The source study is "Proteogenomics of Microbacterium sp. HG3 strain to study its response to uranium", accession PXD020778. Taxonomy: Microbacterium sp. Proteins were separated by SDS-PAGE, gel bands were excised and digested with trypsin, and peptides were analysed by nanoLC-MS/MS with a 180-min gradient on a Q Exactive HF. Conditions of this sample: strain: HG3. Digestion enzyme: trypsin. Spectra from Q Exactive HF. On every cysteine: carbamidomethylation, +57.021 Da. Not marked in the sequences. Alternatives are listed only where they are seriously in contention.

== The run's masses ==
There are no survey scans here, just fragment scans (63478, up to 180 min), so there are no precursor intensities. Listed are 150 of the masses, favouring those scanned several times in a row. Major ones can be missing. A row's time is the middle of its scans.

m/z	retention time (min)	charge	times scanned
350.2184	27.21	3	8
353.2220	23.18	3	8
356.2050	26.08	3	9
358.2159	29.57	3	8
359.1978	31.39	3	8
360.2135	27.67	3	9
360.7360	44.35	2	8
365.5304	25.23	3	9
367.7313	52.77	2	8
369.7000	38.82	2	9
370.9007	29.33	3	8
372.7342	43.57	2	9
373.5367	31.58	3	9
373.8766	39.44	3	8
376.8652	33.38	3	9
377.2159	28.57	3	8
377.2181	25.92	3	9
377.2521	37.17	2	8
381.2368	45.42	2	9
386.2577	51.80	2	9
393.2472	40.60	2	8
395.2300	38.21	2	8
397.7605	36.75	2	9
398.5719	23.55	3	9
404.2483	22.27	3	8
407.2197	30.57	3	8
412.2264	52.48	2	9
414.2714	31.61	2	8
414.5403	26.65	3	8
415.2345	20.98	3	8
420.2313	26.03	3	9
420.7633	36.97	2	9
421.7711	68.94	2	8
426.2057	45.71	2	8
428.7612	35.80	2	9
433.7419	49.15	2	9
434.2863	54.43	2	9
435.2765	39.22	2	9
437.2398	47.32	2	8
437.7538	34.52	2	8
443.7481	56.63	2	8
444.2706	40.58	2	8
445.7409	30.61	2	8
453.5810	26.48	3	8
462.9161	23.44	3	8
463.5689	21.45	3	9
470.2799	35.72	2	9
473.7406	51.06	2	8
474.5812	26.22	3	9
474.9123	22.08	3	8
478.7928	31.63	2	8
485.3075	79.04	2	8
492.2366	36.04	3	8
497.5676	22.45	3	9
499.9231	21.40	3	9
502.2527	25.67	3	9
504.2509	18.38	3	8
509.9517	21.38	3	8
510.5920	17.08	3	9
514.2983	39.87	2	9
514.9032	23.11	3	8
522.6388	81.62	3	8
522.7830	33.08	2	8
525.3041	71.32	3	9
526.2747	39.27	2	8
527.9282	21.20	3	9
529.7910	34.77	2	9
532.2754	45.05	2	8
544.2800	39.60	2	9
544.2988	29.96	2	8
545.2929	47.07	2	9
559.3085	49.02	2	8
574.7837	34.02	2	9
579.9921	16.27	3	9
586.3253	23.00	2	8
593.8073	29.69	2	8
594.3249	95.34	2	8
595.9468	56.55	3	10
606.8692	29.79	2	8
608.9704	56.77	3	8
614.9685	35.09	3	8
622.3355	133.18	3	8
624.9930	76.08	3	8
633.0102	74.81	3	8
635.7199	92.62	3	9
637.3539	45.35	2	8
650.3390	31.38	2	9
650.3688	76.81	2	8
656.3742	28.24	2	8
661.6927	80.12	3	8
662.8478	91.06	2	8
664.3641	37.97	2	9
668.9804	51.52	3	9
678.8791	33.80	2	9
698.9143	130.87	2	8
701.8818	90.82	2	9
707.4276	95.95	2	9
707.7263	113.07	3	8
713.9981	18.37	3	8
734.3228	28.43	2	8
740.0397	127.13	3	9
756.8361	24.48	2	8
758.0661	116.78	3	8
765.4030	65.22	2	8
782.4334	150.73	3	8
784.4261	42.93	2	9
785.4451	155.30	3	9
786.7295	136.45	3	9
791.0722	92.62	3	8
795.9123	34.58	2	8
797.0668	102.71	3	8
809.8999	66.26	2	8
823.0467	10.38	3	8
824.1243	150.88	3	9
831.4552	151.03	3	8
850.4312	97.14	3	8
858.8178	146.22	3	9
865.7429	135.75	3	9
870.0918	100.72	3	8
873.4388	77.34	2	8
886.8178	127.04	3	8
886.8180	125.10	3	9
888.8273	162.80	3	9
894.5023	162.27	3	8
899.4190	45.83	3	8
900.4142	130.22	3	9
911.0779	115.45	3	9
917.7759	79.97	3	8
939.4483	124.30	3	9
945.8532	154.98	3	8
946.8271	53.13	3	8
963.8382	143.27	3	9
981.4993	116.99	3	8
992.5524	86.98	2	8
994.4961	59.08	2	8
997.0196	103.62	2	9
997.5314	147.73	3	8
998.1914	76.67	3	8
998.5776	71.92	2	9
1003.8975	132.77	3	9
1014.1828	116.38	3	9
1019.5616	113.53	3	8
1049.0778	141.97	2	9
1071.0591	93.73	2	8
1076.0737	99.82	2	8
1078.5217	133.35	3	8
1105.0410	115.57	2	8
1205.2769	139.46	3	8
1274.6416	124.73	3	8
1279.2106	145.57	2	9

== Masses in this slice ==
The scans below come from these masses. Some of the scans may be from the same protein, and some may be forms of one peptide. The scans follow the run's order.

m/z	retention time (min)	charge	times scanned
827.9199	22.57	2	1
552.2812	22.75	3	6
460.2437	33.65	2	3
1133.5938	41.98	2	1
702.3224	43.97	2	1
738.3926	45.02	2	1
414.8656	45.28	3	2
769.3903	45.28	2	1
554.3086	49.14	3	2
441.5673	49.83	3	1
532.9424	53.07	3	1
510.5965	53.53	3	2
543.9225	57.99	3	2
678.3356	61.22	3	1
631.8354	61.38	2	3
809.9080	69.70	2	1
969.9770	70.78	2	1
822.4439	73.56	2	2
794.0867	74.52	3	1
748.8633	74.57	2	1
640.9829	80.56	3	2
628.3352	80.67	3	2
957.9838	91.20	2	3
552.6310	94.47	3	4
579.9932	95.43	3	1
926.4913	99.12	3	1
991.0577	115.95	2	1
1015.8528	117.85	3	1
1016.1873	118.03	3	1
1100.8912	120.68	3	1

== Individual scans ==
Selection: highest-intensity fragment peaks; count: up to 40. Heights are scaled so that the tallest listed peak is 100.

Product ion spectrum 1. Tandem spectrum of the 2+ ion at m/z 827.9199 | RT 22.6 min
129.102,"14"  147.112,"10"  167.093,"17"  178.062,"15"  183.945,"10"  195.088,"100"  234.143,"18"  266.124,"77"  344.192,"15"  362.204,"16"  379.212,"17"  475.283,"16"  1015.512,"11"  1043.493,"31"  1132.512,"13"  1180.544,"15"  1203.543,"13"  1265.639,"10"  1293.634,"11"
Leading candidate: WRDEAGLSQHLQSK [90%]
Fragment assignments:
129.102,"14"[y1-H2O]  147.112,"10"[y1]  167.093,"17"[?]  178.062,"15"[?]  183.945,"10"[?]  195.088,"100"[?]  234.143,"18"[y2]  266.124,"77"[?]  344.192,"15"[y3-H2O]  362.204,"16"[y3]  379.212,"17"[?]  475.283,"16"[y4]  1015.512,"11"[?]  1043.493,"31"[b9]  1132.512,"13"[?]  1180.544,"15"[b10]  1203.543,"13"[?]  1265.639,"10"[a11]  1293.634,"11"[b11]

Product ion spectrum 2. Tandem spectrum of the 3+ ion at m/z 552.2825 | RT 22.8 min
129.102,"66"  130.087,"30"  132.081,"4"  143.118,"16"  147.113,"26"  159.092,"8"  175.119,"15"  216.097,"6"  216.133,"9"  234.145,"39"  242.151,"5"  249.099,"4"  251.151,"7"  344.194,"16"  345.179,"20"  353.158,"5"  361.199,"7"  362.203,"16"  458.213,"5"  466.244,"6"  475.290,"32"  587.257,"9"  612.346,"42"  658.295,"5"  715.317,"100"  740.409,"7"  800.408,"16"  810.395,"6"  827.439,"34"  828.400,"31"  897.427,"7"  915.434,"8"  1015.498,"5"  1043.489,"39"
The same neutral mass as scan 1, in a different charge state and at about the same time. The peaks in common include scan 1's b9, y1, y2, y3 and y4.
Leading candidate: WRDEAGLSQHLQSK [90%]; or RWDEAGLSQHLQSK [5%]
These differ by one swap of neighbours.
Fragment assignments under the best match:
129.102,"66"[y1-H2O]  130.087,"30"[y1-NH3]  132.081,"4"[?]  143.118,"16"[?]  147.113,"26"[y1]  159.092,"8"[W immonium]  175.119,"15"[?]  216.097,"6"[internal SQ]  216.133,"9"[y2-H2O]  234.145,"39"[y2]  242.151,"5"[internal LQ]  249.099,"4"[?]  251.151,"7"[internal HL]  344.194,"16"[y3-H2O]  345.179,"20"[y3-NH3]  353.158,"5"[internal SQH]  361.199,"7"[?]  362.203,"16"[y3]  458.213,"5"[b3]  466.244,"6"[internal LSQH]  475.290,"32"[y4]  587.257,"9"[b4]  612.346,"42"[y5]  658.295,"5"[b5]  715.317,"100"[b6]  740.409,"7"[y6]  800.408,"16"[a7]  810.395,"6"[b7-H2O]  827.439,"34"[y7]  828.400,"31"[b7]  897.427,"7"[b8-H2O]  915.434,"8"[b8]  1015.498,"5"[a9]  1043.489,"39"[b9]

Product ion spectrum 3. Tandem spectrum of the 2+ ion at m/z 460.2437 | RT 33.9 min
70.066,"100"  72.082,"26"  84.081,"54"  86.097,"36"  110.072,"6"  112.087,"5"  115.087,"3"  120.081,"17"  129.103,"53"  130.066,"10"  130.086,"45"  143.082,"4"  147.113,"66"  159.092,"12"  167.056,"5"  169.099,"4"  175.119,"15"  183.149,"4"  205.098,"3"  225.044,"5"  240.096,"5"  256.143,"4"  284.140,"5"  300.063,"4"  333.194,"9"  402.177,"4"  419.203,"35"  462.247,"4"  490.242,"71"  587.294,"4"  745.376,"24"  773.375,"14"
Leading candidate: RFDAPWK [98%]
Fragment assignments:
70.066,"100"[P immonium]  72.082,"26"[?]  84.081,"54"[K-NH3 immonium]  86.097,"36"[?]  110.072,"6"[?]  112.087,"5"[R-NH3 immonium]  115.087,"3"[?]  120.081,"17"[F immonium]  129.103,"53"[y1-H2O]  130.066,"10"[?]  130.086,"45"[y1-NH3]  143.082,"4"[?]  147.113,"66"[y1]  159.092,"12"[W immonium]  167.056,"5"[?]  169.099,"4"[internal AP]  175.119,"15"[?]  183.149,"4"[?]  205.098,"3"[?]  225.044,"5"[?]  240.096,"5"[?]  256.143,"4"[internal PW-CO]  284.140,"5"[internal PW]  300.063,"4"[?]  333.194,"9"[y2]  402.177,"4"[b3-NH3]  419.203,"35"[b3]  462.247,"4"[a4]  490.242,"71"[b4]  587.294,"4"[b5]  745.376,"24"[a6]  773.375,"14"[b6]

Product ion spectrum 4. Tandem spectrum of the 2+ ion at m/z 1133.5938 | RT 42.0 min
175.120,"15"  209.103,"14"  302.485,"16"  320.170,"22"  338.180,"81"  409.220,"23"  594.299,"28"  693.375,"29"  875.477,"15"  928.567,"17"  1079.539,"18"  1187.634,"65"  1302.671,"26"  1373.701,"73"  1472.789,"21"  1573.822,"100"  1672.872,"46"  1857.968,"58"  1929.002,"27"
Leading candidate: SIHAGQVTVADGSDLAAQKLER [90%]
Fragment assignments:
175.120,"15"[y1]  209.103,"14"[internal HA]  302.485,"16"[?]  320.170,"22"[b3-H2O]  338.180,"81"[b3]  409.220,"23"[b4]  594.299,"28"[b6]  693.375,"29"[b7]  875.477,"15"[b9-H2O]  928.567,"17"[y8]  1079.539,"18"[b11]  1187.634,"65"[y11]  1302.671,"26"[y12]  1373.701,"73"[y13]  1472.789,"21"[y14]  1573.822,"100"[y15]  1672.872,"46"[y16]  1857.968,"58"[y18]  1929.002,"27"[y19]

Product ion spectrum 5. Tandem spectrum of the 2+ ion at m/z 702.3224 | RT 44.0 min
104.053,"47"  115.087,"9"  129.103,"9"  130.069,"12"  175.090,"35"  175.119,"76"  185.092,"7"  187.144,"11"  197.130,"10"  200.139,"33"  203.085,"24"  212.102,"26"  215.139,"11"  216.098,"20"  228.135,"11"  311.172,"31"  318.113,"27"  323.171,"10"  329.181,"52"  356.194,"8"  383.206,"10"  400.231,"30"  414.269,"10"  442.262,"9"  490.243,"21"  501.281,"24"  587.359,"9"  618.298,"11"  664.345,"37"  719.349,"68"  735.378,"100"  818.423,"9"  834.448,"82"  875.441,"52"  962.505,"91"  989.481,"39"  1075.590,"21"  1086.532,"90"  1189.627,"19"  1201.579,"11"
Leading candidate: MADPNGVTQWER [99%]
Fragment assignments:
104.053,"47"[M immonium]  115.087,"9"[?]  129.103,"9"[?]  130.069,"12"[?]  175.090,"35"[a2]  175.119,"76"[y1]  185.092,"7"[?]  187.144,"11"[?]  197.130,"10"[?]  200.139,"33"[?]  203.085,"24"[b2]  212.102,"26"[internal PN]  215.139,"11"[?]  216.098,"20"[?]  228.135,"11"[?]  311.172,"31"[?]  318.113,"27"[b3]  323.171,"10"[?]  329.181,"52"[?]  356.194,"8"[?]  383.206,"10"[?]  400.231,"30"[?]  414.269,"10"[?]  442.262,"9"[?]  490.243,"21"[y3]  501.281,"24"[?]  587.359,"9"[?]  618.298,"11"[y4]  664.345,"37"[?]  719.349,"68"[y5]  735.378,"100"[?]  818.423,"9"[y6]  834.448,"82"[?]  875.441,"52"[y7]  962.505,"91"[?]  989.481,"39"[y8]  1075.590,"21"[?]  1086.532,"90"[y9]  1189.627,"19"[?]  1201.579,"11"[y10]
Probably co-isolated: ITNLQVAYTPQR, charge 2, m/z 702.38; its peaks: 215.14 is b2; 329.18 is b3; 400.23 is y3; 501.28 is y4; 664.35 is y5; 735.38 is y6; 834.45 is y7; 962.51 is y8; 1075.59 is y9; 1189.63 is y10

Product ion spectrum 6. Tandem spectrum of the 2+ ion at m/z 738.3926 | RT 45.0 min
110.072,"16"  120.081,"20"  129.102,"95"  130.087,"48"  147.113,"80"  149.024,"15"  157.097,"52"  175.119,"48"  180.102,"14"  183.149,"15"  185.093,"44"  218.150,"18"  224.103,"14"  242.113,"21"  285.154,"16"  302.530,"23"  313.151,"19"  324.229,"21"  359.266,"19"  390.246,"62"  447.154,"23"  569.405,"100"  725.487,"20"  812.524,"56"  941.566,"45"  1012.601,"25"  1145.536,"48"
Leading candidate: QSTM[+15.9949]AESGVPIIVK [99%]
Fragment assignments:
110.072,"16"[?]  120.081,"20"[?]  129.102,"95"[y1-H2O]  130.087,"48"[y1-NH3]  147.113,"80"[y1]  149.024,"15"[?]  157.097,"52"[internal GV]  175.119,"48"[?]  180.102,"14"[?]  183.149,"15"[?]  185.093,"44"[?]  218.150,"18"[?]  224.103,"14"[?]  242.113,"21"[?]  285.154,"16"[?]  302.530,"23"[?]  313.151,"19"[?]  324.229,"21"[internal PII]  359.266,"19"[y3]  390.246,"62"[?]  447.154,"23"[b4-NH3]  569.405,"100"[y5]  725.487,"20"[y7]  812.524,"56"[y8]  941.566,"45"[y9]  1012.601,"25"[y10]  1145.536,"48"[?]

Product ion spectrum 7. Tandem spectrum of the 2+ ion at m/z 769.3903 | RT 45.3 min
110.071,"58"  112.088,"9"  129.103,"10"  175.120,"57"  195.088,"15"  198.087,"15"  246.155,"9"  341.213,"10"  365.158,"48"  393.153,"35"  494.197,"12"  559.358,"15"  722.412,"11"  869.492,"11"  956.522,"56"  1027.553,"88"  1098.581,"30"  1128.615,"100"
Leading candidate: QSGHTASFYTLVAR [99%]
Fragment assignments:
110.071,"58"[H immonium]  112.088,"9"[R-NH3 immonium]  129.103,"10"[?]  175.120,"57"[y1]  195.088,"15"[internal GH]  198.087,"15"[b2-H2O]  246.155,"9"[y2]  341.213,"10"[?]  365.158,"48"[?]  393.153,"35"[b4-NH3]  494.197,"12"[b5-NH3]  559.358,"15"[y5]  722.412,"11"[y6]  869.492,"11"[y7]  956.522,"56"[y8]  1027.553,"88"[y9]  1098.581,"30"[?]  1128.615,"100"[y10]

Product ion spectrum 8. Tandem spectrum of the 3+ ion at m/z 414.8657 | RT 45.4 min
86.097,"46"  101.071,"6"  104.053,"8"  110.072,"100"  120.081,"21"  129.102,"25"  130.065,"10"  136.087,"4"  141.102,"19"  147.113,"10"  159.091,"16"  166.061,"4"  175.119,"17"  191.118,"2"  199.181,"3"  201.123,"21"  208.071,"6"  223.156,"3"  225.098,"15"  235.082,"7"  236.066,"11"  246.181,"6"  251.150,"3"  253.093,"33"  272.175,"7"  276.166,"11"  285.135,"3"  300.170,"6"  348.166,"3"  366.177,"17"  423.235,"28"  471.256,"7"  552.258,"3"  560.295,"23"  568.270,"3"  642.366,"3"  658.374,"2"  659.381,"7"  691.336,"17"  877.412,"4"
Leading candidate: DHLWMHFTR [99%]
Fragment assignments:
86.097,"46"[L/I immonium]  101.071,"6"[?]  104.053,"8"[M immonium]  110.072,"100"[H immonium]  120.081,"21"[F immonium]  129.102,"25"[?]  130.065,"10"[?]  136.087,"4"[?]  141.102,"19"[?]  147.113,"10"[?]  159.091,"16"[W immonium]  166.061,"4"[?]  175.119,"17"[y1]  191.118,"2"[?]  199.181,"3"[?]  201.123,"21"[?]  208.071,"6"[?]  223.156,"3"[internal HL-CO]  225.098,"15"[a2]  235.082,"7"[b2-H2O]  236.066,"11"[?]  246.181,"6"[?]  251.150,"3"[internal HL]  253.093,"33"[b2]  272.175,"7"[internal LW-CO]  276.166,"11"[y2]  285.135,"3"[internal HF]  300.170,"6"[internal LW]  348.166,"3"[b3-H2O]  366.177,"17"[b3]  423.235,"28"[y3]  471.256,"7"[?]  552.258,"3"[b4]  560.295,"23"[y4]  568.270,"3"[internal HLWM]  642.366,"3"[?]  658.374,"2"[?]  659.381,"7"[?]  691.336,"17"[y5]  877.412,"4"[y6]

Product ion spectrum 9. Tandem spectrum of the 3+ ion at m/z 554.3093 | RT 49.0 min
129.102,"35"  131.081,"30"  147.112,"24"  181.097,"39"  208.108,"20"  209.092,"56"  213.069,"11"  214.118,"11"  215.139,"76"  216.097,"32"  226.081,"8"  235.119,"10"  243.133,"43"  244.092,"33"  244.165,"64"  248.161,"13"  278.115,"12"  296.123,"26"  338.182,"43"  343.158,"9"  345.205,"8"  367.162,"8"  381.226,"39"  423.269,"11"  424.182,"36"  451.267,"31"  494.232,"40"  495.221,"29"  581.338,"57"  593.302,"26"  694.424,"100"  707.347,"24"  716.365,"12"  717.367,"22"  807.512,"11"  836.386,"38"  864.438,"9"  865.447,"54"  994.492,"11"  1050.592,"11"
Leading candidate: QPSAGAVNEILTVHPK [90%]
Fragment assignments:
129.102,"35"[y1-H2O]  131.081,"30"[?]  147.112,"24"[y1]  181.097,"39"[?]  208.108,"20"[b2-H2O]  209.092,"56"[b2-NH3]  213.069,"11"[?]  214.118,"11"[internal VN]  215.139,"76"[internal LT]  216.097,"32"[internal SAG]  226.081,"8"[internal NE-H2O]  235.119,"10"[internal HP]  243.133,"43"[internal EI]  244.092,"33"[internal NE]  244.165,"64"[y2]  248.161,"13"[?]  278.115,"12"[?]  296.123,"26"[b3-NH3]  338.182,"43"[internal TVH]  343.158,"9"[internal VNE]  345.205,"8"[?]  367.162,"8"[b4-NH3]  381.226,"39"[y3]  423.269,"11"[?]  424.182,"36"[b5-NH3]  451.267,"31"[internal LTVH]  494.232,"40"[b6-H2O]  495.221,"29"[b6-NH3]  581.338,"57"[y5]  593.302,"26"[b7-H2O]  694.424,"100"[y6]  707.347,"24"[b8-H2O]  716.365,"12"[?]  717.367,"22"[?]  807.512,"11"[y7]  836.386,"38"[b9-H2O]  864.438,"9"[?]  865.447,"54"[?]  994.492,"11"[?]  1050.592,"11"[y9]

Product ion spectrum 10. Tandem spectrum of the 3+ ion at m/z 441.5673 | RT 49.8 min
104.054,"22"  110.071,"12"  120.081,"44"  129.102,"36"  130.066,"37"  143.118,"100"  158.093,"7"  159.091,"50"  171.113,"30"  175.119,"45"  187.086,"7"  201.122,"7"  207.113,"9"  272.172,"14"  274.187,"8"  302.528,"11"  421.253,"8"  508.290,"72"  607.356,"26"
Leading candidate: EKGQSWVSFVR [99%]
Fragment assignments:
104.054,"22"[?]  110.071,"12"[?]  120.081,"44"[F immonium]  129.102,"36"[?]  130.066,"37"[?]  143.118,"100"[?]  158.093,"7"[y1-NH3]  159.091,"50"[W immonium]  171.113,"30"[?]  175.119,"45"[y1]  187.086,"7"[?]  201.122,"7"[?]  207.113,"9"[?]  272.172,"14"[?]  274.187,"8"[y2]  302.528,"11"[?]  421.253,"8"[y3]  508.290,"72"[y4]  607.356,"26"[y5]

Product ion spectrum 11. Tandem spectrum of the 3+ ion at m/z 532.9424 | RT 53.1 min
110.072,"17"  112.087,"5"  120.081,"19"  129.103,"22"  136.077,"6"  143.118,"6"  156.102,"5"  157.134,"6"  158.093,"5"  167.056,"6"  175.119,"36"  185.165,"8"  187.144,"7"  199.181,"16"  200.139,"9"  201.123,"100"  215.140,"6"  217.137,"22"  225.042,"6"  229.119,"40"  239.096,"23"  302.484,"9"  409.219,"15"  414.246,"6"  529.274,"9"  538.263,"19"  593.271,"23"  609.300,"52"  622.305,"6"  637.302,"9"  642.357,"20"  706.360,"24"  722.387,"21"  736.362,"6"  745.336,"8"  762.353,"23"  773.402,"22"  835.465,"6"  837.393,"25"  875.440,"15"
Leading candidate: QYRDAQLIAESFR [99%]
Fragment assignments:
110.072,"17"[?]  112.087,"5"[R-NH3 immonium]  120.081,"19"[F immonium]  129.103,"22"[?]  136.077,"6"[Y immonium]  143.118,"6"[?]  156.102,"5"[?]  157.134,"6"[?]  158.093,"5"[y1-NH3]  167.056,"6"[?]  175.119,"36"[y1]  185.165,"8"[?]  187.144,"7"[?]  199.181,"16"[?]  200.139,"9"[?]  201.123,"100"[?]  215.140,"6"[?]  217.137,"22"[?]  225.042,"6"[?]  229.119,"40"[?]  239.096,"23"[?]  302.484,"9"[?]  409.219,"15"[y3]  414.246,"6"[?]  529.274,"9"[?]  538.263,"19"[y4]  593.271,"23"[?]  609.300,"52"[y5]  622.305,"6"[?]  637.302,"9"[?]  642.357,"20"[?]  706.360,"24"[?]  722.387,"21"[y6]  736.362,"6"[?]  745.336,"8"[b6-NH3]  762.353,"23"[b6]  773.402,"22"[?]  835.465,"6"[y7]  837.393,"25"[?]  875.440,"15"[b7]

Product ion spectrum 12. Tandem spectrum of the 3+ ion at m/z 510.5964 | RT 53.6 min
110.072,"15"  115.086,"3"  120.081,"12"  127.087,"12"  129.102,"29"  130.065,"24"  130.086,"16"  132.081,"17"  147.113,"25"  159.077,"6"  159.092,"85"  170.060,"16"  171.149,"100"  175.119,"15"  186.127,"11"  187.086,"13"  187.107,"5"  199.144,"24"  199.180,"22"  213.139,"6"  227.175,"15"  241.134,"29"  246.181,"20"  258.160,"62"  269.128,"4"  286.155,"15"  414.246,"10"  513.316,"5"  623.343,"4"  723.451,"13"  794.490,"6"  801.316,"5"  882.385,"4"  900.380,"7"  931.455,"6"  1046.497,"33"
Leading candidate: VVWVDGGGHTFEVK [90%]
Fragment assignments:
110.072,"15"[H immonium]  115.086,"3"[?]  120.081,"12"[F immonium]  127.087,"12"[?]  129.102,"29"[y1-H2O]  130.065,"24"[?]  130.086,"16"[y1-NH3]  132.081,"17"[?]  147.113,"25"[y1]  159.077,"6"[?]  159.092,"85"[W immonium]  170.060,"16"[?]  171.149,"100"[a2]  175.119,"15"[?]  186.127,"11"[?]  187.086,"13"[?]  187.107,"5"[?]  199.144,"24"[b2]  199.180,"22"[?]  213.139,"6"[?]  227.175,"15"[?]  241.134,"29"[?]  246.181,"20"[y2]  258.160,"62"[internal VW-CO]  269.128,"4"[?]  286.155,"15"[internal VW]  414.246,"10"[?]  513.316,"5"[?]  623.343,"4"[y5]  723.451,"13"[?]  794.490,"6"[?]  801.316,"5"[?]  882.385,"4"[?]  900.380,"7"[?]  931.455,"6"[y9]  1046.497,"33"[y10]
Probably co-isolated: LIAPIVPAAR, charge 2, m/z 510.83; its peaks: 175.12 is y1; 227.18 is b2; 414.25 is y4; 513.32 is y5; 723.45 is y7; 794.49 is y8

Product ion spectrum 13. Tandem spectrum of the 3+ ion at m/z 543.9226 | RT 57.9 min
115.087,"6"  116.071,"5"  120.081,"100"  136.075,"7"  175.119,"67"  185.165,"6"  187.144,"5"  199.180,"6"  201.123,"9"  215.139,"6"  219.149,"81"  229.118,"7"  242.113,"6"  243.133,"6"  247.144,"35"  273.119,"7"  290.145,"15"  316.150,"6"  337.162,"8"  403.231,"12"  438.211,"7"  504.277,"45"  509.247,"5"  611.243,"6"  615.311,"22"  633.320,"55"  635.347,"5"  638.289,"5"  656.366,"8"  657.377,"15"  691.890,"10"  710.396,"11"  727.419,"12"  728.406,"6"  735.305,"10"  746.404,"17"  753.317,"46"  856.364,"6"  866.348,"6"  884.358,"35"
Leading candidate: AAGHTAEDMLETLDR [99%]
Fragment assignments:
115.087,"6"[a2]  116.071,"5"[?]  120.081,"100"[?]  136.075,"7"[?]  175.119,"67"[y1]  185.165,"6"[?]  187.144,"5"[internal TL-CO]  199.180,"6"[?]  201.123,"9"[internal LD-CO]  215.139,"6"[internal TL]  219.149,"81"[?]  229.118,"7"[internal LD]  242.113,"6"[?]  243.133,"6"[internal LE]  247.144,"35"[?]  273.119,"7"[y2-NH3]  290.145,"15"[y2]  316.150,"6"[?]  337.162,"8"[b4]  403.231,"12"[y3]  438.211,"7"[b5]  504.277,"45"[y4]  509.247,"5"[b6]  611.243,"6"[?]  615.311,"22"[y5-H2O]  633.320,"55"[y5]  635.347,"5"[?]  638.289,"5"[b7]  656.366,"8"[?]  657.377,"15"[?]  691.890,"10"[?]  710.396,"11"[?]  727.419,"12"[?]  728.406,"6"[?]  735.305,"10"[b8-H2O]  746.404,"17"[y6]  753.317,"46"[b8]  856.364,"6"[a9]  866.348,"6"[b9-H2O]  884.358,"35"[b9]

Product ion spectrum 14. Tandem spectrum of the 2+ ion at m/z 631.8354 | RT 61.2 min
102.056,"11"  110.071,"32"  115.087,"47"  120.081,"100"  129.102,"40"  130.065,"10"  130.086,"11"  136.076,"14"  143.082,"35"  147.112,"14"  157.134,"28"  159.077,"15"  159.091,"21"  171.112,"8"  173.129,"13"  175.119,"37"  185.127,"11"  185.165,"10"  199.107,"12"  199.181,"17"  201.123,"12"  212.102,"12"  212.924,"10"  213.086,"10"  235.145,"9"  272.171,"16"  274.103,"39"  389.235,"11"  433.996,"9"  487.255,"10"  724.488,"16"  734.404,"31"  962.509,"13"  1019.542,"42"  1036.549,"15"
Leading candidate: AATGDLTPFIEK [99%]
Fragment assignments:
102.056,"11"[E immonium]  110.071,"32"[?]  115.087,"47"[a2]  120.081,"100"[F immonium]  129.102,"40"[y1-H2O]  130.065,"10"[?]  130.086,"11"[y1-NH3]  136.076,"14"[?]  143.082,"35"[b2]  147.112,"14"[y1]  157.134,"28"[?]  159.077,"15"[internal TG]  159.091,"21"[?]  171.112,"8"[internal TP-CO]  173.129,"13"[?]  175.119,"37"[?]  185.127,"11"[?]  185.165,"10"[?]  199.107,"12"[internal TP]  199.181,"17"[?]  201.123,"12"[?]  212.102,"12"[?]  212.924,"10"[?]  213.086,"10"[?]  235.145,"9"[?]  272.171,"16"[?]  274.103,"39"[internal TGD]  389.235,"11"[y3]  433.996,"9"[?]  487.255,"10"[internal PFIE]  724.488,"16"[?]  734.404,"31"[y6]  962.509,"13"[y8]  1019.542,"42"[y9]  1036.549,"15"[?]

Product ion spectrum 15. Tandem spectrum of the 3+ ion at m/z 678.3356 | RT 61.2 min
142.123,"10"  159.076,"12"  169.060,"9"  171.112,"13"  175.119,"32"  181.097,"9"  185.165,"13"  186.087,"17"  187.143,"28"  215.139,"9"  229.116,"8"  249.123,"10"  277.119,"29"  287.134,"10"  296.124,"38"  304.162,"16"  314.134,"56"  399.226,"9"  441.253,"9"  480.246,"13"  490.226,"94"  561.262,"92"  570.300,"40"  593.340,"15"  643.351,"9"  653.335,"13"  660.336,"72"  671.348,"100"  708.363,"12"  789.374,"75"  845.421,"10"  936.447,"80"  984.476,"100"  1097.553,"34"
Leading candidate: RAAAAETPTDIFEVAGERE [99%]
Fragment assignments:
142.123,"10"[?]  159.076,"12"[?]  169.060,"9"[?]  171.112,"13"[internal VA]  175.119,"32"[?]  181.097,"9"[?]  185.165,"13"[?]  186.087,"17"[?]  187.143,"28"[?]  215.139,"9"[?]  229.116,"8"[?]  249.123,"10"[internal FE-CO]  277.119,"29"[internal FE]  287.134,"10"[y2-NH3]  296.124,"38"[internal PTD-H2O]  304.162,"16"[y2]  314.134,"56"[internal PTD]  399.226,"9"[?]  441.253,"9"[b5]  480.246,"13"[?]  490.226,"94"[y4]  561.262,"92"[y5]  570.300,"40"[b6]  593.340,"15"[?]  643.351,"9"[a7]  653.335,"13"[b7-H2O]  660.336,"72"[y6]  671.348,"100"[b7]  708.363,"12"[?]  789.374,"75"[y7]  845.421,"10"[?]  936.447,"80"[y8]  984.476,"100"[b10]  1097.553,"34"[b11]

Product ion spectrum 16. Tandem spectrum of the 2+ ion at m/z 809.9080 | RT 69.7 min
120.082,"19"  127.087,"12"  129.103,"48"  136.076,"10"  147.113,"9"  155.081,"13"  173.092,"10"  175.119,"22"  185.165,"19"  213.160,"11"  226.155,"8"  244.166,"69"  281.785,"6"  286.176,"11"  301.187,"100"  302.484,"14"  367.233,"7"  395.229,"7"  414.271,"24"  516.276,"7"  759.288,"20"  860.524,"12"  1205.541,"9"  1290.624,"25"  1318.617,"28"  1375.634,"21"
Leading candidate: EDGREGDVFSLIGPK [90%]
Fragment assignments:
120.082,"19"[F immonium]  127.087,"12"[internal GP-CO]  129.103,"48"[y1-H2O]  136.076,"10"[?]  147.113,"9"[y1]  155.081,"13"[internal GP]  173.092,"10"[?]  175.119,"22"[?]  185.165,"19"[?]  213.160,"11"[?]  226.155,"8"[y2-H2O]  244.166,"69"[y2]  281.785,"6"[?]  286.176,"11"[?]  301.187,"100"[y3]  302.484,"14"[?]  367.233,"7"[?]  395.229,"7"[?]  414.271,"24"[y4]  516.276,"7"[?]  759.288,"20"[b7]  860.524,"12"[y8]  1205.541,"9"[b11]  1290.624,"25"[a12]  1318.617,"28"[b12]  1375.634,"21"[b13]

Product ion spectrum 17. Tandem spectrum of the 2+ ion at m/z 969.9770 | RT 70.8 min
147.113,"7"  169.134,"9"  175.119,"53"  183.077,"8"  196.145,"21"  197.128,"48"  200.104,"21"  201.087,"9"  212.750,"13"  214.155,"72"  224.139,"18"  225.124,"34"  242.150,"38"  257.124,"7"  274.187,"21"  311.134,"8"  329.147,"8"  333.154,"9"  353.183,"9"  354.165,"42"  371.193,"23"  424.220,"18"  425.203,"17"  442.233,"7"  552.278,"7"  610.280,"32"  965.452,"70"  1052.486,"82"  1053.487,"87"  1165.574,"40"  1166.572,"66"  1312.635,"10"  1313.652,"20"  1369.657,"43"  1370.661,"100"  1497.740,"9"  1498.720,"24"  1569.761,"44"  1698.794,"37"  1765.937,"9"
Leading candidate: QIEAQGFISPAACYEVR [99%]
Fragment assignments:
147.113,"7"[?]  169.134,"9"[?]  175.119,"53"[y1]  183.077,"8"[internal EA-H2O]  196.145,"21"[?]  197.128,"48"[?]  200.104,"21"[internal AQ]  201.087,"9"[internal EA]  212.750,"13"[?]  214.155,"72"[a2]  224.139,"18"[b2-H2O]  225.124,"34"[b2-NH3]  242.150,"38"[b2]  257.124,"7"[internal AQG]  274.187,"21"[y2]  311.134,"8"[internal EAQ-H2O]  329.147,"8"[internal EAQ]  333.154,"9"[internal QGF]  353.183,"9"[b3-H2O]  354.165,"42"[b3-NH3]  371.193,"23"[b3]  424.220,"18"[b4-H2O]  425.203,"17"[b4-NH3]  442.233,"7"[b4]  552.278,"7"[b5-H2O]  610.280,"32"[b6-NH3]  965.452,"70"[y8]  1052.486,"82"[y9]  1053.487,"87"[y9 isotope]  1165.574,"40"[y10]  1166.572,"66"[?]  1312.635,"10"[y11]  1313.652,"20"[?]  1369.657,"43"[y12]  1370.661,"100"[?]  1497.740,"9"[?]  1498.720,"24"[?]  1569.761,"44"[?]  1698.794,"37"[?]  1765.937,"9"[?]

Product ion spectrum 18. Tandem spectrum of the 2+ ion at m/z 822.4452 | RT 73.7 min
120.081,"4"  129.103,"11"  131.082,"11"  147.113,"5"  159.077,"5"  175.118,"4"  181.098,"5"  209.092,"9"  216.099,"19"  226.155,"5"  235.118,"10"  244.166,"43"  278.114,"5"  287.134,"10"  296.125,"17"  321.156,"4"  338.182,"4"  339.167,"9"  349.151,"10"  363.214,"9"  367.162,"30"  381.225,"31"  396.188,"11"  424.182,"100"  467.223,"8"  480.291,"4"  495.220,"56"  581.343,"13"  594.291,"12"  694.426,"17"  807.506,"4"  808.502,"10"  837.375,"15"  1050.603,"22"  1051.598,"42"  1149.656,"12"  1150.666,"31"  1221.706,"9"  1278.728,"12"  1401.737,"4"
Relative to scan 9, this peptide measures about 17.03 Da lighter. The peaks in common include scan 9's y1, y2, y3, y5, y6, y7 and y9.
Leading candidate: [-17.0265]-QPSAGAVNEILTVHPK [99%]
Fragment assignments:
120.081,"4"[?]  129.103,"11"[y1-H2O]  131.082,"11"[internal SA-CO]  147.113,"5"[y1]  159.077,"5"[internal SA]  175.118,"4"[?]  181.098,"5"[a2]  209.092,"9"[b2]  216.099,"19"[internal SAG]  226.155,"5"[y2-H2O]  235.118,"10"[internal HP]  244.166,"43"[y2]  278.114,"5"[b3-H2O]  287.134,"10"[internal SAGA]  296.125,"17"[b3]  321.156,"4"[?]  338.182,"4"[internal TVH]  339.167,"9"[a4]  349.151,"10"[b4-H2O]  363.214,"9"[y3-H2O]  367.162,"30"[b4]  381.225,"31"[y3]  396.188,"11"[a5]  424.182,"100"[b5]  467.223,"8"[a6]  480.291,"4"[y4]  495.220,"56"[b6]  581.343,"13"[y5]  594.291,"12"[b7]  694.426,"17"[y6]  807.506,"4"[y7]  808.502,"10"[?]  837.375,"15"[b9]  1050.603,"22"[y9]  1051.598,"42"[?]  1149.656,"12"[y10]  1150.666,"31"[?]  1221.706,"9"[?]  1278.728,"12"[?]  1401.737,"4"[?]

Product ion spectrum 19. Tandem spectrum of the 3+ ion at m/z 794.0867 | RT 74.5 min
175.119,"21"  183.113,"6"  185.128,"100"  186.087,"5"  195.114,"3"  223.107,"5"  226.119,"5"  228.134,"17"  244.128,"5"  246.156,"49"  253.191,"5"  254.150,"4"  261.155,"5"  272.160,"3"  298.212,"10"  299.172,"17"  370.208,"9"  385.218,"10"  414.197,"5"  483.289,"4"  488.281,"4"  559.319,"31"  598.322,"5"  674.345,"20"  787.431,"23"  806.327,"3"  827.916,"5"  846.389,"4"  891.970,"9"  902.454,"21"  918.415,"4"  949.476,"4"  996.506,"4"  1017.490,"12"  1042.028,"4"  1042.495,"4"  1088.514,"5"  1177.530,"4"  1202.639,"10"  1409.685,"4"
Leading candidate: IALNADKPLREAADDIDAIEAR [99%]
Fragment assignments:
175.119,"21"[y1]  183.113,"6"[?]  185.128,"100"[b2]  186.087,"5"[internal NA]  195.114,"3"[?]  223.107,"5"[?]  226.119,"5"[?]  228.134,"17"[internal LN]  244.128,"5"[internal DK]  246.156,"49"[y2]  253.191,"5"[?]  254.150,"4"[?]  261.155,"5"[?]  272.160,"3"[?]  298.212,"10"[b3]  299.172,"17"[internal ALN]  370.208,"9"[internal ALNA]  385.218,"10"[y7-H2O^2+]  414.197,"5"[internal LNAD]  483.289,"4"[b5]  488.281,"4"[y4]  559.319,"31"[y5]  598.322,"5"[b6]  674.345,"20"[y6]  787.431,"23"[y7]  806.327,"3"[?]  827.916,"5"[y15^2+]  846.389,"4"[?]  891.970,"9"[y16^2+]  902.454,"21"[y8]  918.415,"4"[?]  949.476,"4"[y17^2+]  996.506,"4"[?]  1017.490,"12"[y9]  1042.028,"4"[y19^2+]  1042.495,"4"[?]  1088.514,"5"[y10]  1177.530,"4"[?]  1202.639,"10"[?]  1409.685,"4"[?]

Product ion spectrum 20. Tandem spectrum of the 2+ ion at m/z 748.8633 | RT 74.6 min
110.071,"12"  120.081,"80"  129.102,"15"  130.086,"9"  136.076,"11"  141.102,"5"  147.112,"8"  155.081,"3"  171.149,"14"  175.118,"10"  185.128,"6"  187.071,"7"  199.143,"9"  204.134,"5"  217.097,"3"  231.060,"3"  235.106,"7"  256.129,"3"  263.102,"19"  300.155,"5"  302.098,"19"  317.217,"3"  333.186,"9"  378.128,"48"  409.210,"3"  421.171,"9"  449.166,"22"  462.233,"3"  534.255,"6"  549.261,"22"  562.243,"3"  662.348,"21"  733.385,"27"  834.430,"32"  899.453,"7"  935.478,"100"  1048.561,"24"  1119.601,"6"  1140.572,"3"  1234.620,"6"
Leading candidate: FDDAITTALSETGR [99%]
Fragment assignments:
110.071,"12"[?]  120.081,"80"[F immonium]  129.102,"15"[?]  130.086,"9"[?]  136.076,"11"[?]  141.102,"5"[?]  147.112,"8"[?]  155.081,"3"[?]  171.149,"14"[?]  175.118,"10"[y1]  185.128,"6"[internal AI]  187.071,"7"[internal DA]  199.143,"9"[?]  204.134,"5"[?]  217.097,"3"[?]  231.060,"3"[internal DD]  235.106,"7"[a2]  256.129,"3"[?]  263.102,"19"[b2]  300.155,"5"[internal DAI]  302.098,"19"[internal DDA]  317.217,"3"[?]  333.186,"9"[y3]  378.128,"48"[b3]  409.210,"3"[y8-NH3^2+]  421.171,"9"[a4]  449.166,"22"[b4]  462.233,"3"[y4]  534.255,"6"[?]  549.261,"22"[y5]  562.243,"3"[?]  662.348,"21"[y6]  733.385,"27"[y7]  834.430,"32"[y8]  899.453,"7"[?]  935.478,"100"[y9]  1048.561,"24"[y10]  1119.601,"6"[y11]  1140.572,"3"[?]  1234.620,"6"[y12]

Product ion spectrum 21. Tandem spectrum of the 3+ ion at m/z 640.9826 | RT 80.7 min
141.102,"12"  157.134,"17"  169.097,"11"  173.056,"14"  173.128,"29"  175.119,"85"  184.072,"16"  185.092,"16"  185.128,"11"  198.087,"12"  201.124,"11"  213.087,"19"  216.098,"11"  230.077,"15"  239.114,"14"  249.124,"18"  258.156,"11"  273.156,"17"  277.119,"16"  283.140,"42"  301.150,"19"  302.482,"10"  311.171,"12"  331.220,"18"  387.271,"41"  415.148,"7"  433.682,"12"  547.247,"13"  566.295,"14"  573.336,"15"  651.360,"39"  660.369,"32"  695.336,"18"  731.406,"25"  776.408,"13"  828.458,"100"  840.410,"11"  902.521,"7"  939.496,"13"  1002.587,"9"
Leading candidate: GSGVLEGIDVQPASADVLR with a calcium ion in place of two protons (+37.947 Da) (unlocalised) [40%]; or another sequence or form [60%]
Fragment assignments:
141.102,"12"[internal PA-CO]  157.134,"17"[?]  169.097,"11"[internal PA]  173.056,"14"[?]  173.128,"29"[?]  175.119,"85"[y1]  184.072,"16"[b3-H2O]  185.092,"16"[?]  185.128,"11"[?]  198.087,"12"[?]  201.124,"11"[?]  213.087,"19"[?]  216.098,"11"[?]  230.077,"15"[?]  239.114,"14"[?]  249.124,"18"[?]  258.156,"11"[?]  273.156,"17"[a4]  277.119,"16"[?]  283.140,"42"[b4-H2O]  301.150,"19"[b4]  302.482,"10"[?]  311.171,"12"[?]  331.220,"18"[?]  387.271,"41"[y3]  415.148,"7"[?]  433.682,"12"[?]  547.247,"13"[?]  566.295,"14"[?]  573.336,"15"[y5]  651.360,"39"[?]  660.369,"32"[y6]  695.336,"18"[?]  731.406,"25"[y7]  776.408,"13"[?]  828.458,"100"[y8]  840.410,"11"[?]  902.521,"7"[?]  939.496,"13"[y9-NH3]  1002.587,"9"[?]

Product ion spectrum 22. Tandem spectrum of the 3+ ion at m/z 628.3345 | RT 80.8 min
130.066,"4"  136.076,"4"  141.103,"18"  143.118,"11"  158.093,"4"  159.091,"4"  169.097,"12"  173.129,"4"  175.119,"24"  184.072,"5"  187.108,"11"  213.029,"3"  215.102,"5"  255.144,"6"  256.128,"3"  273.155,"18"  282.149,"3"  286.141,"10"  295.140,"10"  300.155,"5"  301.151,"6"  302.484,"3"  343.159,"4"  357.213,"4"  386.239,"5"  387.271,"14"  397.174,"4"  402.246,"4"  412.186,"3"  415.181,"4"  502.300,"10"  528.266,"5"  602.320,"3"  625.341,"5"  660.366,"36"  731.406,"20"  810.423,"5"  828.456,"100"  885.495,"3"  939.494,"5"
Leading candidate: GSGVLEGIDVQPASADVLR [90%]
Fragment assignments:
130.066,"4"[?]  136.076,"4"[?]  141.103,"18"[internal PA-CO]  143.118,"11"[?]  158.093,"4"[y1-NH3]  159.091,"4"[?]  169.097,"12"[internal PA]  173.129,"4"[?]  175.119,"24"[y1]  184.072,"5"[b3-H2O]  187.108,"11"[internal DV-CO]  213.029,"3"[?]  215.102,"5"[internal DV]  255.144,"6"[?]  256.128,"3"[internal PAS]  273.155,"18"[a4]  282.149,"3"[?]  286.141,"10"[internal GID]  295.140,"10"[?]  300.155,"5"[internal LEG]  301.151,"6"[b4]  302.484,"3"[?]  343.159,"4"[internal DVQ]  357.213,"4"[internal SGVL]  386.239,"5"[?]  387.271,"14"[y3]  397.174,"4"[?]  402.246,"4"[?]  412.186,"3"[?]  415.181,"4"[internal EGID]  502.300,"10"[y4]  528.266,"5"[?]  602.320,"3"[?]  625.341,"5"[?]  660.366,"36"[y6]  731.406,"20"[y7]  810.423,"5"[?]  828.456,"100"[y8]  885.495,"3"[?]  939.494,"5"[y9-NH3]

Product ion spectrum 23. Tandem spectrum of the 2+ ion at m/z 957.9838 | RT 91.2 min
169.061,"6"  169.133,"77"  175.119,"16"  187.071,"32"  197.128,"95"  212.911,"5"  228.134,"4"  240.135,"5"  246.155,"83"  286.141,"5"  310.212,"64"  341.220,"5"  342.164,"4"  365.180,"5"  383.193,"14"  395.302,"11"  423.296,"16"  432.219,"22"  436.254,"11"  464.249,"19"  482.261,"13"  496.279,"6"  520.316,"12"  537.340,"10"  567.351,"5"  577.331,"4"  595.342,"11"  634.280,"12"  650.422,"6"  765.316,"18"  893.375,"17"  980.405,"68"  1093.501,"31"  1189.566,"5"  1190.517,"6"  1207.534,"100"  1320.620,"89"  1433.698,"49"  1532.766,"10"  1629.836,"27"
Leading candidate: EGVPVIINLSQMSDADAR [99%]
Fragment assignments:
169.061,"6"[b2-H2O]  169.133,"77"[internal VP-CO]  175.119,"16"[y1]  187.071,"32"[b2]  197.128,"95"[internal VP]  212.911,"5"[?]  228.134,"4"[internal IN]  240.135,"5"[?]  246.155,"83"[y2]  286.141,"5"[b3]  310.212,"64"[internal PVI]  341.220,"5"[internal IIN]  342.164,"4"[?]  365.180,"5"[b4-H2O]  383.193,"14"[b4]  395.302,"11"[?]  423.296,"16"[internal PVII]  432.219,"22"[y4]  436.254,"11"[?]  464.249,"19"[b5-H2O]  482.261,"13"[b5]  496.279,"6"[?]  520.316,"12"[?]  537.340,"10"[internal PVIIN]  567.351,"5"[a6]  577.331,"4"[b6-H2O]  595.342,"11"[b6]  634.280,"12"[y6]  650.422,"6"[internal PVIINL]  765.316,"18"[y7]  893.375,"17"[y8]  980.405,"68"[y9]  1093.501,"31"[y10]  1189.566,"5"[?]  1190.517,"6"[y11-NH3]  1207.534,"100"[y11]  1320.620,"89"[y12]  1433.698,"49"[y13]  1532.766,"10"[y14]  1629.836,"27"[y15]

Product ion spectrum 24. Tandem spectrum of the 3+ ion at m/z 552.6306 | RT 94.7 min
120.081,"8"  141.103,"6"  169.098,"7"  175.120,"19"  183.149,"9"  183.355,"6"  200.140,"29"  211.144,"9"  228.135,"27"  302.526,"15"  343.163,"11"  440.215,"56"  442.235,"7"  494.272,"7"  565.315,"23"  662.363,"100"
Leading candidate: NLDVPLNDIPAAFTR [99%]
Fragment assignments:
120.081,"8"[F immonium]  141.103,"6"[internal PA-CO]  169.098,"7"[internal PA]  175.120,"19"[y1]  183.149,"9"[internal PL-CO]  183.355,"6"[?]  200.140,"29"[a2]  211.144,"9"[internal PL]  228.135,"27"[b2]  302.526,"15"[?]  343.163,"11"[b3]  440.215,"56"[internal PLND]  442.235,"7"[b4]  494.272,"7"[y4]  565.315,"23"[y5]  662.363,"100"[y6]

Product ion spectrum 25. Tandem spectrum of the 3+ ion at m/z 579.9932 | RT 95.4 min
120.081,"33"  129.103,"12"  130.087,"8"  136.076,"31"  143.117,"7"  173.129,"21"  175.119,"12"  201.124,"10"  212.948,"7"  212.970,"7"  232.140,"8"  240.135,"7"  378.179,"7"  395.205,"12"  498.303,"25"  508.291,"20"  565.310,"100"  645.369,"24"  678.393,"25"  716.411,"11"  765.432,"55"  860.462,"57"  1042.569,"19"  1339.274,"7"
Leading candidate: RLIDFASGLSLGLYGR [99%]
Fragment assignments:
120.081,"33"[F immonium]  129.103,"12"[?]  130.087,"8"[?]  136.076,"31"[Y immonium]  143.117,"7"[?]  173.129,"21"[internal LS-CO]  175.119,"12"[y1]  201.124,"10"[internal LS]  212.948,"7"[?]  212.970,"7"[?]  232.140,"8"[y2]  240.135,"7"[?]  378.179,"7"[y3-NH3]  395.205,"12"[y3]  498.303,"25"[b4]  508.291,"20"[y4]  565.310,"100"[y5]  645.369,"24"[b5]  678.393,"25"[y6]  716.411,"11"[b6]  765.432,"55"[y7]  860.462,"57"[b8]  1042.569,"19"[b10-H2O]  1339.274,"7"[?]

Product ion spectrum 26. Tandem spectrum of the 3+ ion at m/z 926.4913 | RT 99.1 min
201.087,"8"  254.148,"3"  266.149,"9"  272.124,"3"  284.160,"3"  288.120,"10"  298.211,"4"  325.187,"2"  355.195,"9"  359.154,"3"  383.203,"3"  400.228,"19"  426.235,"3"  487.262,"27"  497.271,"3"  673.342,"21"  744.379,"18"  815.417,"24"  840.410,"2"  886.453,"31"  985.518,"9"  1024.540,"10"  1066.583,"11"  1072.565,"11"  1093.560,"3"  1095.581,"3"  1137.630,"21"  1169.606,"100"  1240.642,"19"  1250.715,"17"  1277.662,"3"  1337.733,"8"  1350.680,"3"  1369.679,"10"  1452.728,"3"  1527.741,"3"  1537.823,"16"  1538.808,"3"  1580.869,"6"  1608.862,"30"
Leading candidate: ALLTDPDRLAALSAEAPSVAAAWSPQR [99%]
Fragment assignments:
201.087,"8"[internal AE]  254.148,"3"[?]  266.149,"9"[internal PSV-H2O]  272.124,"3"[internal AEA]  284.160,"3"[internal PSV]  288.120,"10"[internal SAE]  298.211,"4"[b3]  325.187,"2"[?]  355.195,"9"[internal APSV]  359.154,"3"[internal SAEA]  383.203,"3"[y3-NH3]  400.228,"19"[y3]  426.235,"3"[internal PSVAA]  487.262,"27"[y4]  497.271,"3"[internal PSVAAA]  673.342,"21"[y5]  744.379,"18"[y6]  815.417,"24"[y7]  840.410,"2"[?]  886.453,"31"[y8]  985.518,"9"[y9]  1024.540,"10"[?]  1066.583,"11"[b10]  1072.565,"11"[y10]  1093.560,"3"[?]  1095.581,"3"[?]  1137.630,"21"[b11]  1169.606,"100"[y11]  1240.642,"19"[y12]  1250.715,"17"[b12]  1277.662,"3"[?]  1337.733,"8"[b13]  1350.680,"3"[?]  1369.679,"10"[y13]  1452.728,"3"[?]  1527.741,"3"[y15]  1537.823,"16"[b15]  1538.808,"3"[?]  1580.869,"6"[a16]  1608.862,"30"[b16]

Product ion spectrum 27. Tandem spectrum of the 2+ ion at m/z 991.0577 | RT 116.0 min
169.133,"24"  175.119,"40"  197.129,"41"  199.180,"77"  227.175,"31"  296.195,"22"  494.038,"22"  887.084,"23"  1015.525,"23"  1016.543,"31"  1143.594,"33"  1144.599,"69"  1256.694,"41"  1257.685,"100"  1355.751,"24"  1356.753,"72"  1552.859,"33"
Leading candidate: LLSDPVVLQAIEDEALVR as its M+1 isotope [90%]
Fragment assignments:
169.133,"24"[internal PV-CO]  175.119,"40"[y1]  197.129,"41"[internal PV]  199.180,"77"[a2]  227.175,"31"[b2]  296.195,"22"[b3-H2O]  494.038,"22"[?]  887.084,"23"[?]  1015.525,"23"[y9]  1016.543,"31"[?]  1143.594,"33"[y10]  1144.599,"69"[y10 isotope]  1256.694,"41"[y11]  1257.685,"100"[?]  1355.751,"24"[y12]  1356.753,"72"[y12 isotope]  1552.859,"33"[?]

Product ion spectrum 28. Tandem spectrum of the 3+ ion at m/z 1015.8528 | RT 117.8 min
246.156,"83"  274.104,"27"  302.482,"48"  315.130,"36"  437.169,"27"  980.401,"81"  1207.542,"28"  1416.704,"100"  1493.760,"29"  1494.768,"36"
Compared with scan 23, this peptide measures about 1130.58 Da heavier. Shared peaks include scan 23's y2, y9 and y11. Moved by the same mass: that scan's b3 to 1416.70 (b13 here).
Leading candidate: DAQLIAESFREGVPVIINLSQMSDADAR [60%]; or another sequence or form [40%]
Fragment assignments:
246.156,"83"[y2]  274.104,"27"[internal SDA]  302.482,"48"[?]  315.130,"36"[b3]  437.169,"27"[?]  980.401,"81"[y9]  1207.542,"28"[y11]  1416.704,"100"[b13]  1493.760,"29"[?]  1494.768,"36"[?]

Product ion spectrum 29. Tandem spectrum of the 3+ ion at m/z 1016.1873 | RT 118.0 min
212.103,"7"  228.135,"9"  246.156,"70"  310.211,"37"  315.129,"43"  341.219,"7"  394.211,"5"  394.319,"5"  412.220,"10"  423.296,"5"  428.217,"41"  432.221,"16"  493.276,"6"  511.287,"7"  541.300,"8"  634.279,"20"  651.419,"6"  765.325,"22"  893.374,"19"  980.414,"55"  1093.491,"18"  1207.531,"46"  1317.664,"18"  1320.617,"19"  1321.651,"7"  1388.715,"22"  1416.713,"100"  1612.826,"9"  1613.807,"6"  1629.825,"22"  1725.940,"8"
Leading candidate: DAQLIAESFREGVPVIINLSQMSDADAR as its M+1 isotope [99%]
Fragment assignments:
212.103,"7"[?]  228.135,"9"[internal IN]  246.156,"70"[y2]  310.211,"37"[internal PVI]  315.129,"43"[b3]  341.219,"7"[internal IIN]  394.211,"5"[?]  394.319,"5"[?]  412.220,"10"[?]  423.296,"5"[internal PVII]  428.217,"41"[b4]  432.221,"16"[y4]  493.276,"6"[?]  511.287,"7"[?]  541.300,"8"[b5]  634.279,"20"[y6]  651.419,"6"[?]  765.325,"22"[y7]  893.374,"19"[y8]  980.414,"55"[y9]  1093.491,"18"[y10]  1207.531,"46"[y11]  1317.664,"18"[b12]  1320.617,"19"[y12]  1321.651,"7"[?]  1388.715,"22"[a13]  1416.713,"100"[b13]  1612.826,"9"[b15]  1613.807,"6"[?]  1629.825,"22"[y15]  1725.940,"8"[b16]

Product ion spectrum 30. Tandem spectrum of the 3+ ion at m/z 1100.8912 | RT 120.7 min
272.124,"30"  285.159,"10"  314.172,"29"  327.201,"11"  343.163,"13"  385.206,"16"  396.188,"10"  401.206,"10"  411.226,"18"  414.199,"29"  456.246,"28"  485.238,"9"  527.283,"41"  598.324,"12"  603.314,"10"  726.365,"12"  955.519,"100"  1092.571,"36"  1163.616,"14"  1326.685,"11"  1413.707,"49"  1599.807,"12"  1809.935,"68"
Leading candidate: LAEAAAAQASELAFFPLWSYAHPAAIELADR [90%]
Fragment assignments:
272.124,"30"[internal AEA]  285.159,"10"[?]  314.172,"29"[b3]  327.201,"11"[?]  343.163,"13"[internal AEAA]  385.206,"16"[b4]  396.188,"10"[?]  401.206,"10"[internal ASEL]  411.226,"18"[?]  414.199,"29"[?]  456.246,"28"[b5]  485.238,"9"[?]  527.283,"41"[b6]  598.324,"12"[b7]  603.314,"10"[y5]  726.365,"12"[b8]  955.519,"100"[y9]  1092.571,"36"[y10]  1163.616,"14"[y11]  1326.685,"11"[y12]  1413.707,"49"[y13]  1599.807,"12"[y14]  1809.935,"68"[y16]

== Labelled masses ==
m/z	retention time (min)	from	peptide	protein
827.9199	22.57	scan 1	WRDEAGLSQHLQSK	-
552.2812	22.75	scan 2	WRDEAGLSQHLQSK	-
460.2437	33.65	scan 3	RFDAPWK	DEAD/DEAH box helicase (A0ACD4B3P9)
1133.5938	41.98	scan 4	SIHAGQVTVADGSDLAAQKLER	-
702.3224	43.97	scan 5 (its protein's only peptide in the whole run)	MADPNGVTQWER	Cytochrome c biogenesis protein ResB (A0A4Y4BBB3) (rests on one peptide)
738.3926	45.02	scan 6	QSTM[+15.9949]AESGVPIIVK	Aspartate aminotransferase family protein (A0ACD4B3P0)
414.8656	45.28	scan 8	DHLWMHFTR	Aspartate aminotransferase family protein (A0ACD4B3P0)
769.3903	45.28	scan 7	QSGHTASFYTLVAR	DEAD/DEAH box helicase (A0ACD4B3P9)
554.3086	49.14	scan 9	QPSAGAVNEILTVHPK	sepF
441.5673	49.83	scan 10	EKGQSWVSFVR	Cation diffusion facilitator family transporter (A0ACD4B7Z8)
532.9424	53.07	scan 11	QYRDAQLIAESFR	sepF
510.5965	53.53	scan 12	VVWVDGGGHTFEVK	-
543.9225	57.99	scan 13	AAGHTAEDMLETLDR	DEAD/DEAH box helicase (A0ACD4B3P9)
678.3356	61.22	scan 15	RAAAAETPTDIFEVAGERE	-
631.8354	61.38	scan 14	AATGDLTPFIEK	-
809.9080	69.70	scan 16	EDGREGDVFSLIGPK	DEAD/DEAH box helicase (A0ACD4B3P9)
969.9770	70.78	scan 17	QIEAQGFISPAACYEVR	DEAD/DEAH box helicase (A0ACD4B3P9)
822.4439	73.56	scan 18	[-17.0265]-QPSAGAVNEILTVHPK	sepF
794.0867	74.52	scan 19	IALNADKPLREAADDIDAIEAR	Cation diffusion facilitator family transporter (A0ACD4B7Z8)
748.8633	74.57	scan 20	FDDAITTALSETGR	-
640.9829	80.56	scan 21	GSGVLEGIDVQPASADVLR plus a calcium ion in place of two protons (+37.947 Da), site not determined (only a guess)	-
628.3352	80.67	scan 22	GSGVLEGIDVQPASADVLR	-
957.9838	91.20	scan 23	EGVPVIINLSQMSDADAR	sepF
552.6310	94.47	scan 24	NLDVPLNDIPAAFTR	-
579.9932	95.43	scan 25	RLIDFASGLSLGLYGR	sepF
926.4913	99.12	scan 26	ALLTDPDRLAALSAEAPSVAAAWSPQR	-
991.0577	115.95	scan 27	LLSDPVVLQAIEDEALVR as its M+1 isotope	-
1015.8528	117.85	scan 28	DAQLIAESFREGVPVIINLSQMSDADAR (uncertain)	sepF, if the peptide is right
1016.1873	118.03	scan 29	DAQLIAESFREGVPVIINLSQMSDADAR as its M+1 isotope	sepF
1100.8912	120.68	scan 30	LAEAAAAQASELAFFPLWSYAHPAAIELADR	Aspartate aminotransferase family protein (A0ACD4B3P0)

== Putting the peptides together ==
- Scans 3, 7, 13, 16 and 17: 5 peptides of DEAD/DEAH box helicase (NMQ05_13525, A0ACD4B3P9, Microbacterium maritypicum). These scans cover residues 58-72, 329-367 and 501-514 of its 546 residues.
- Scans 6, 8 and 30: 3 peptides of Aspartate aminotransferase family protein (NMQ05_13265, A0ACD4B3P0, Microbacterium maritypicum). These scans cover residues 19-41 and 74-104 of its 464 residues.
- Scans 9, 11, 18, 23, 25 and 29: 5 peptides of Cell division protein SepF (sepF, A0ACD4BAF6, Microbacterium maritypicum). These scans cover residues 58-120 of its 157 residues. Scan 28 may belong here too.
- Scans 10 and 19: 2 peptides of Cation diffusion facilitator family transporter (NMQ05_03605, A0ACD4B7Z8, Microbacterium maritypicum). These scans cover residues 144-154 and 265-286 of its 323 residues.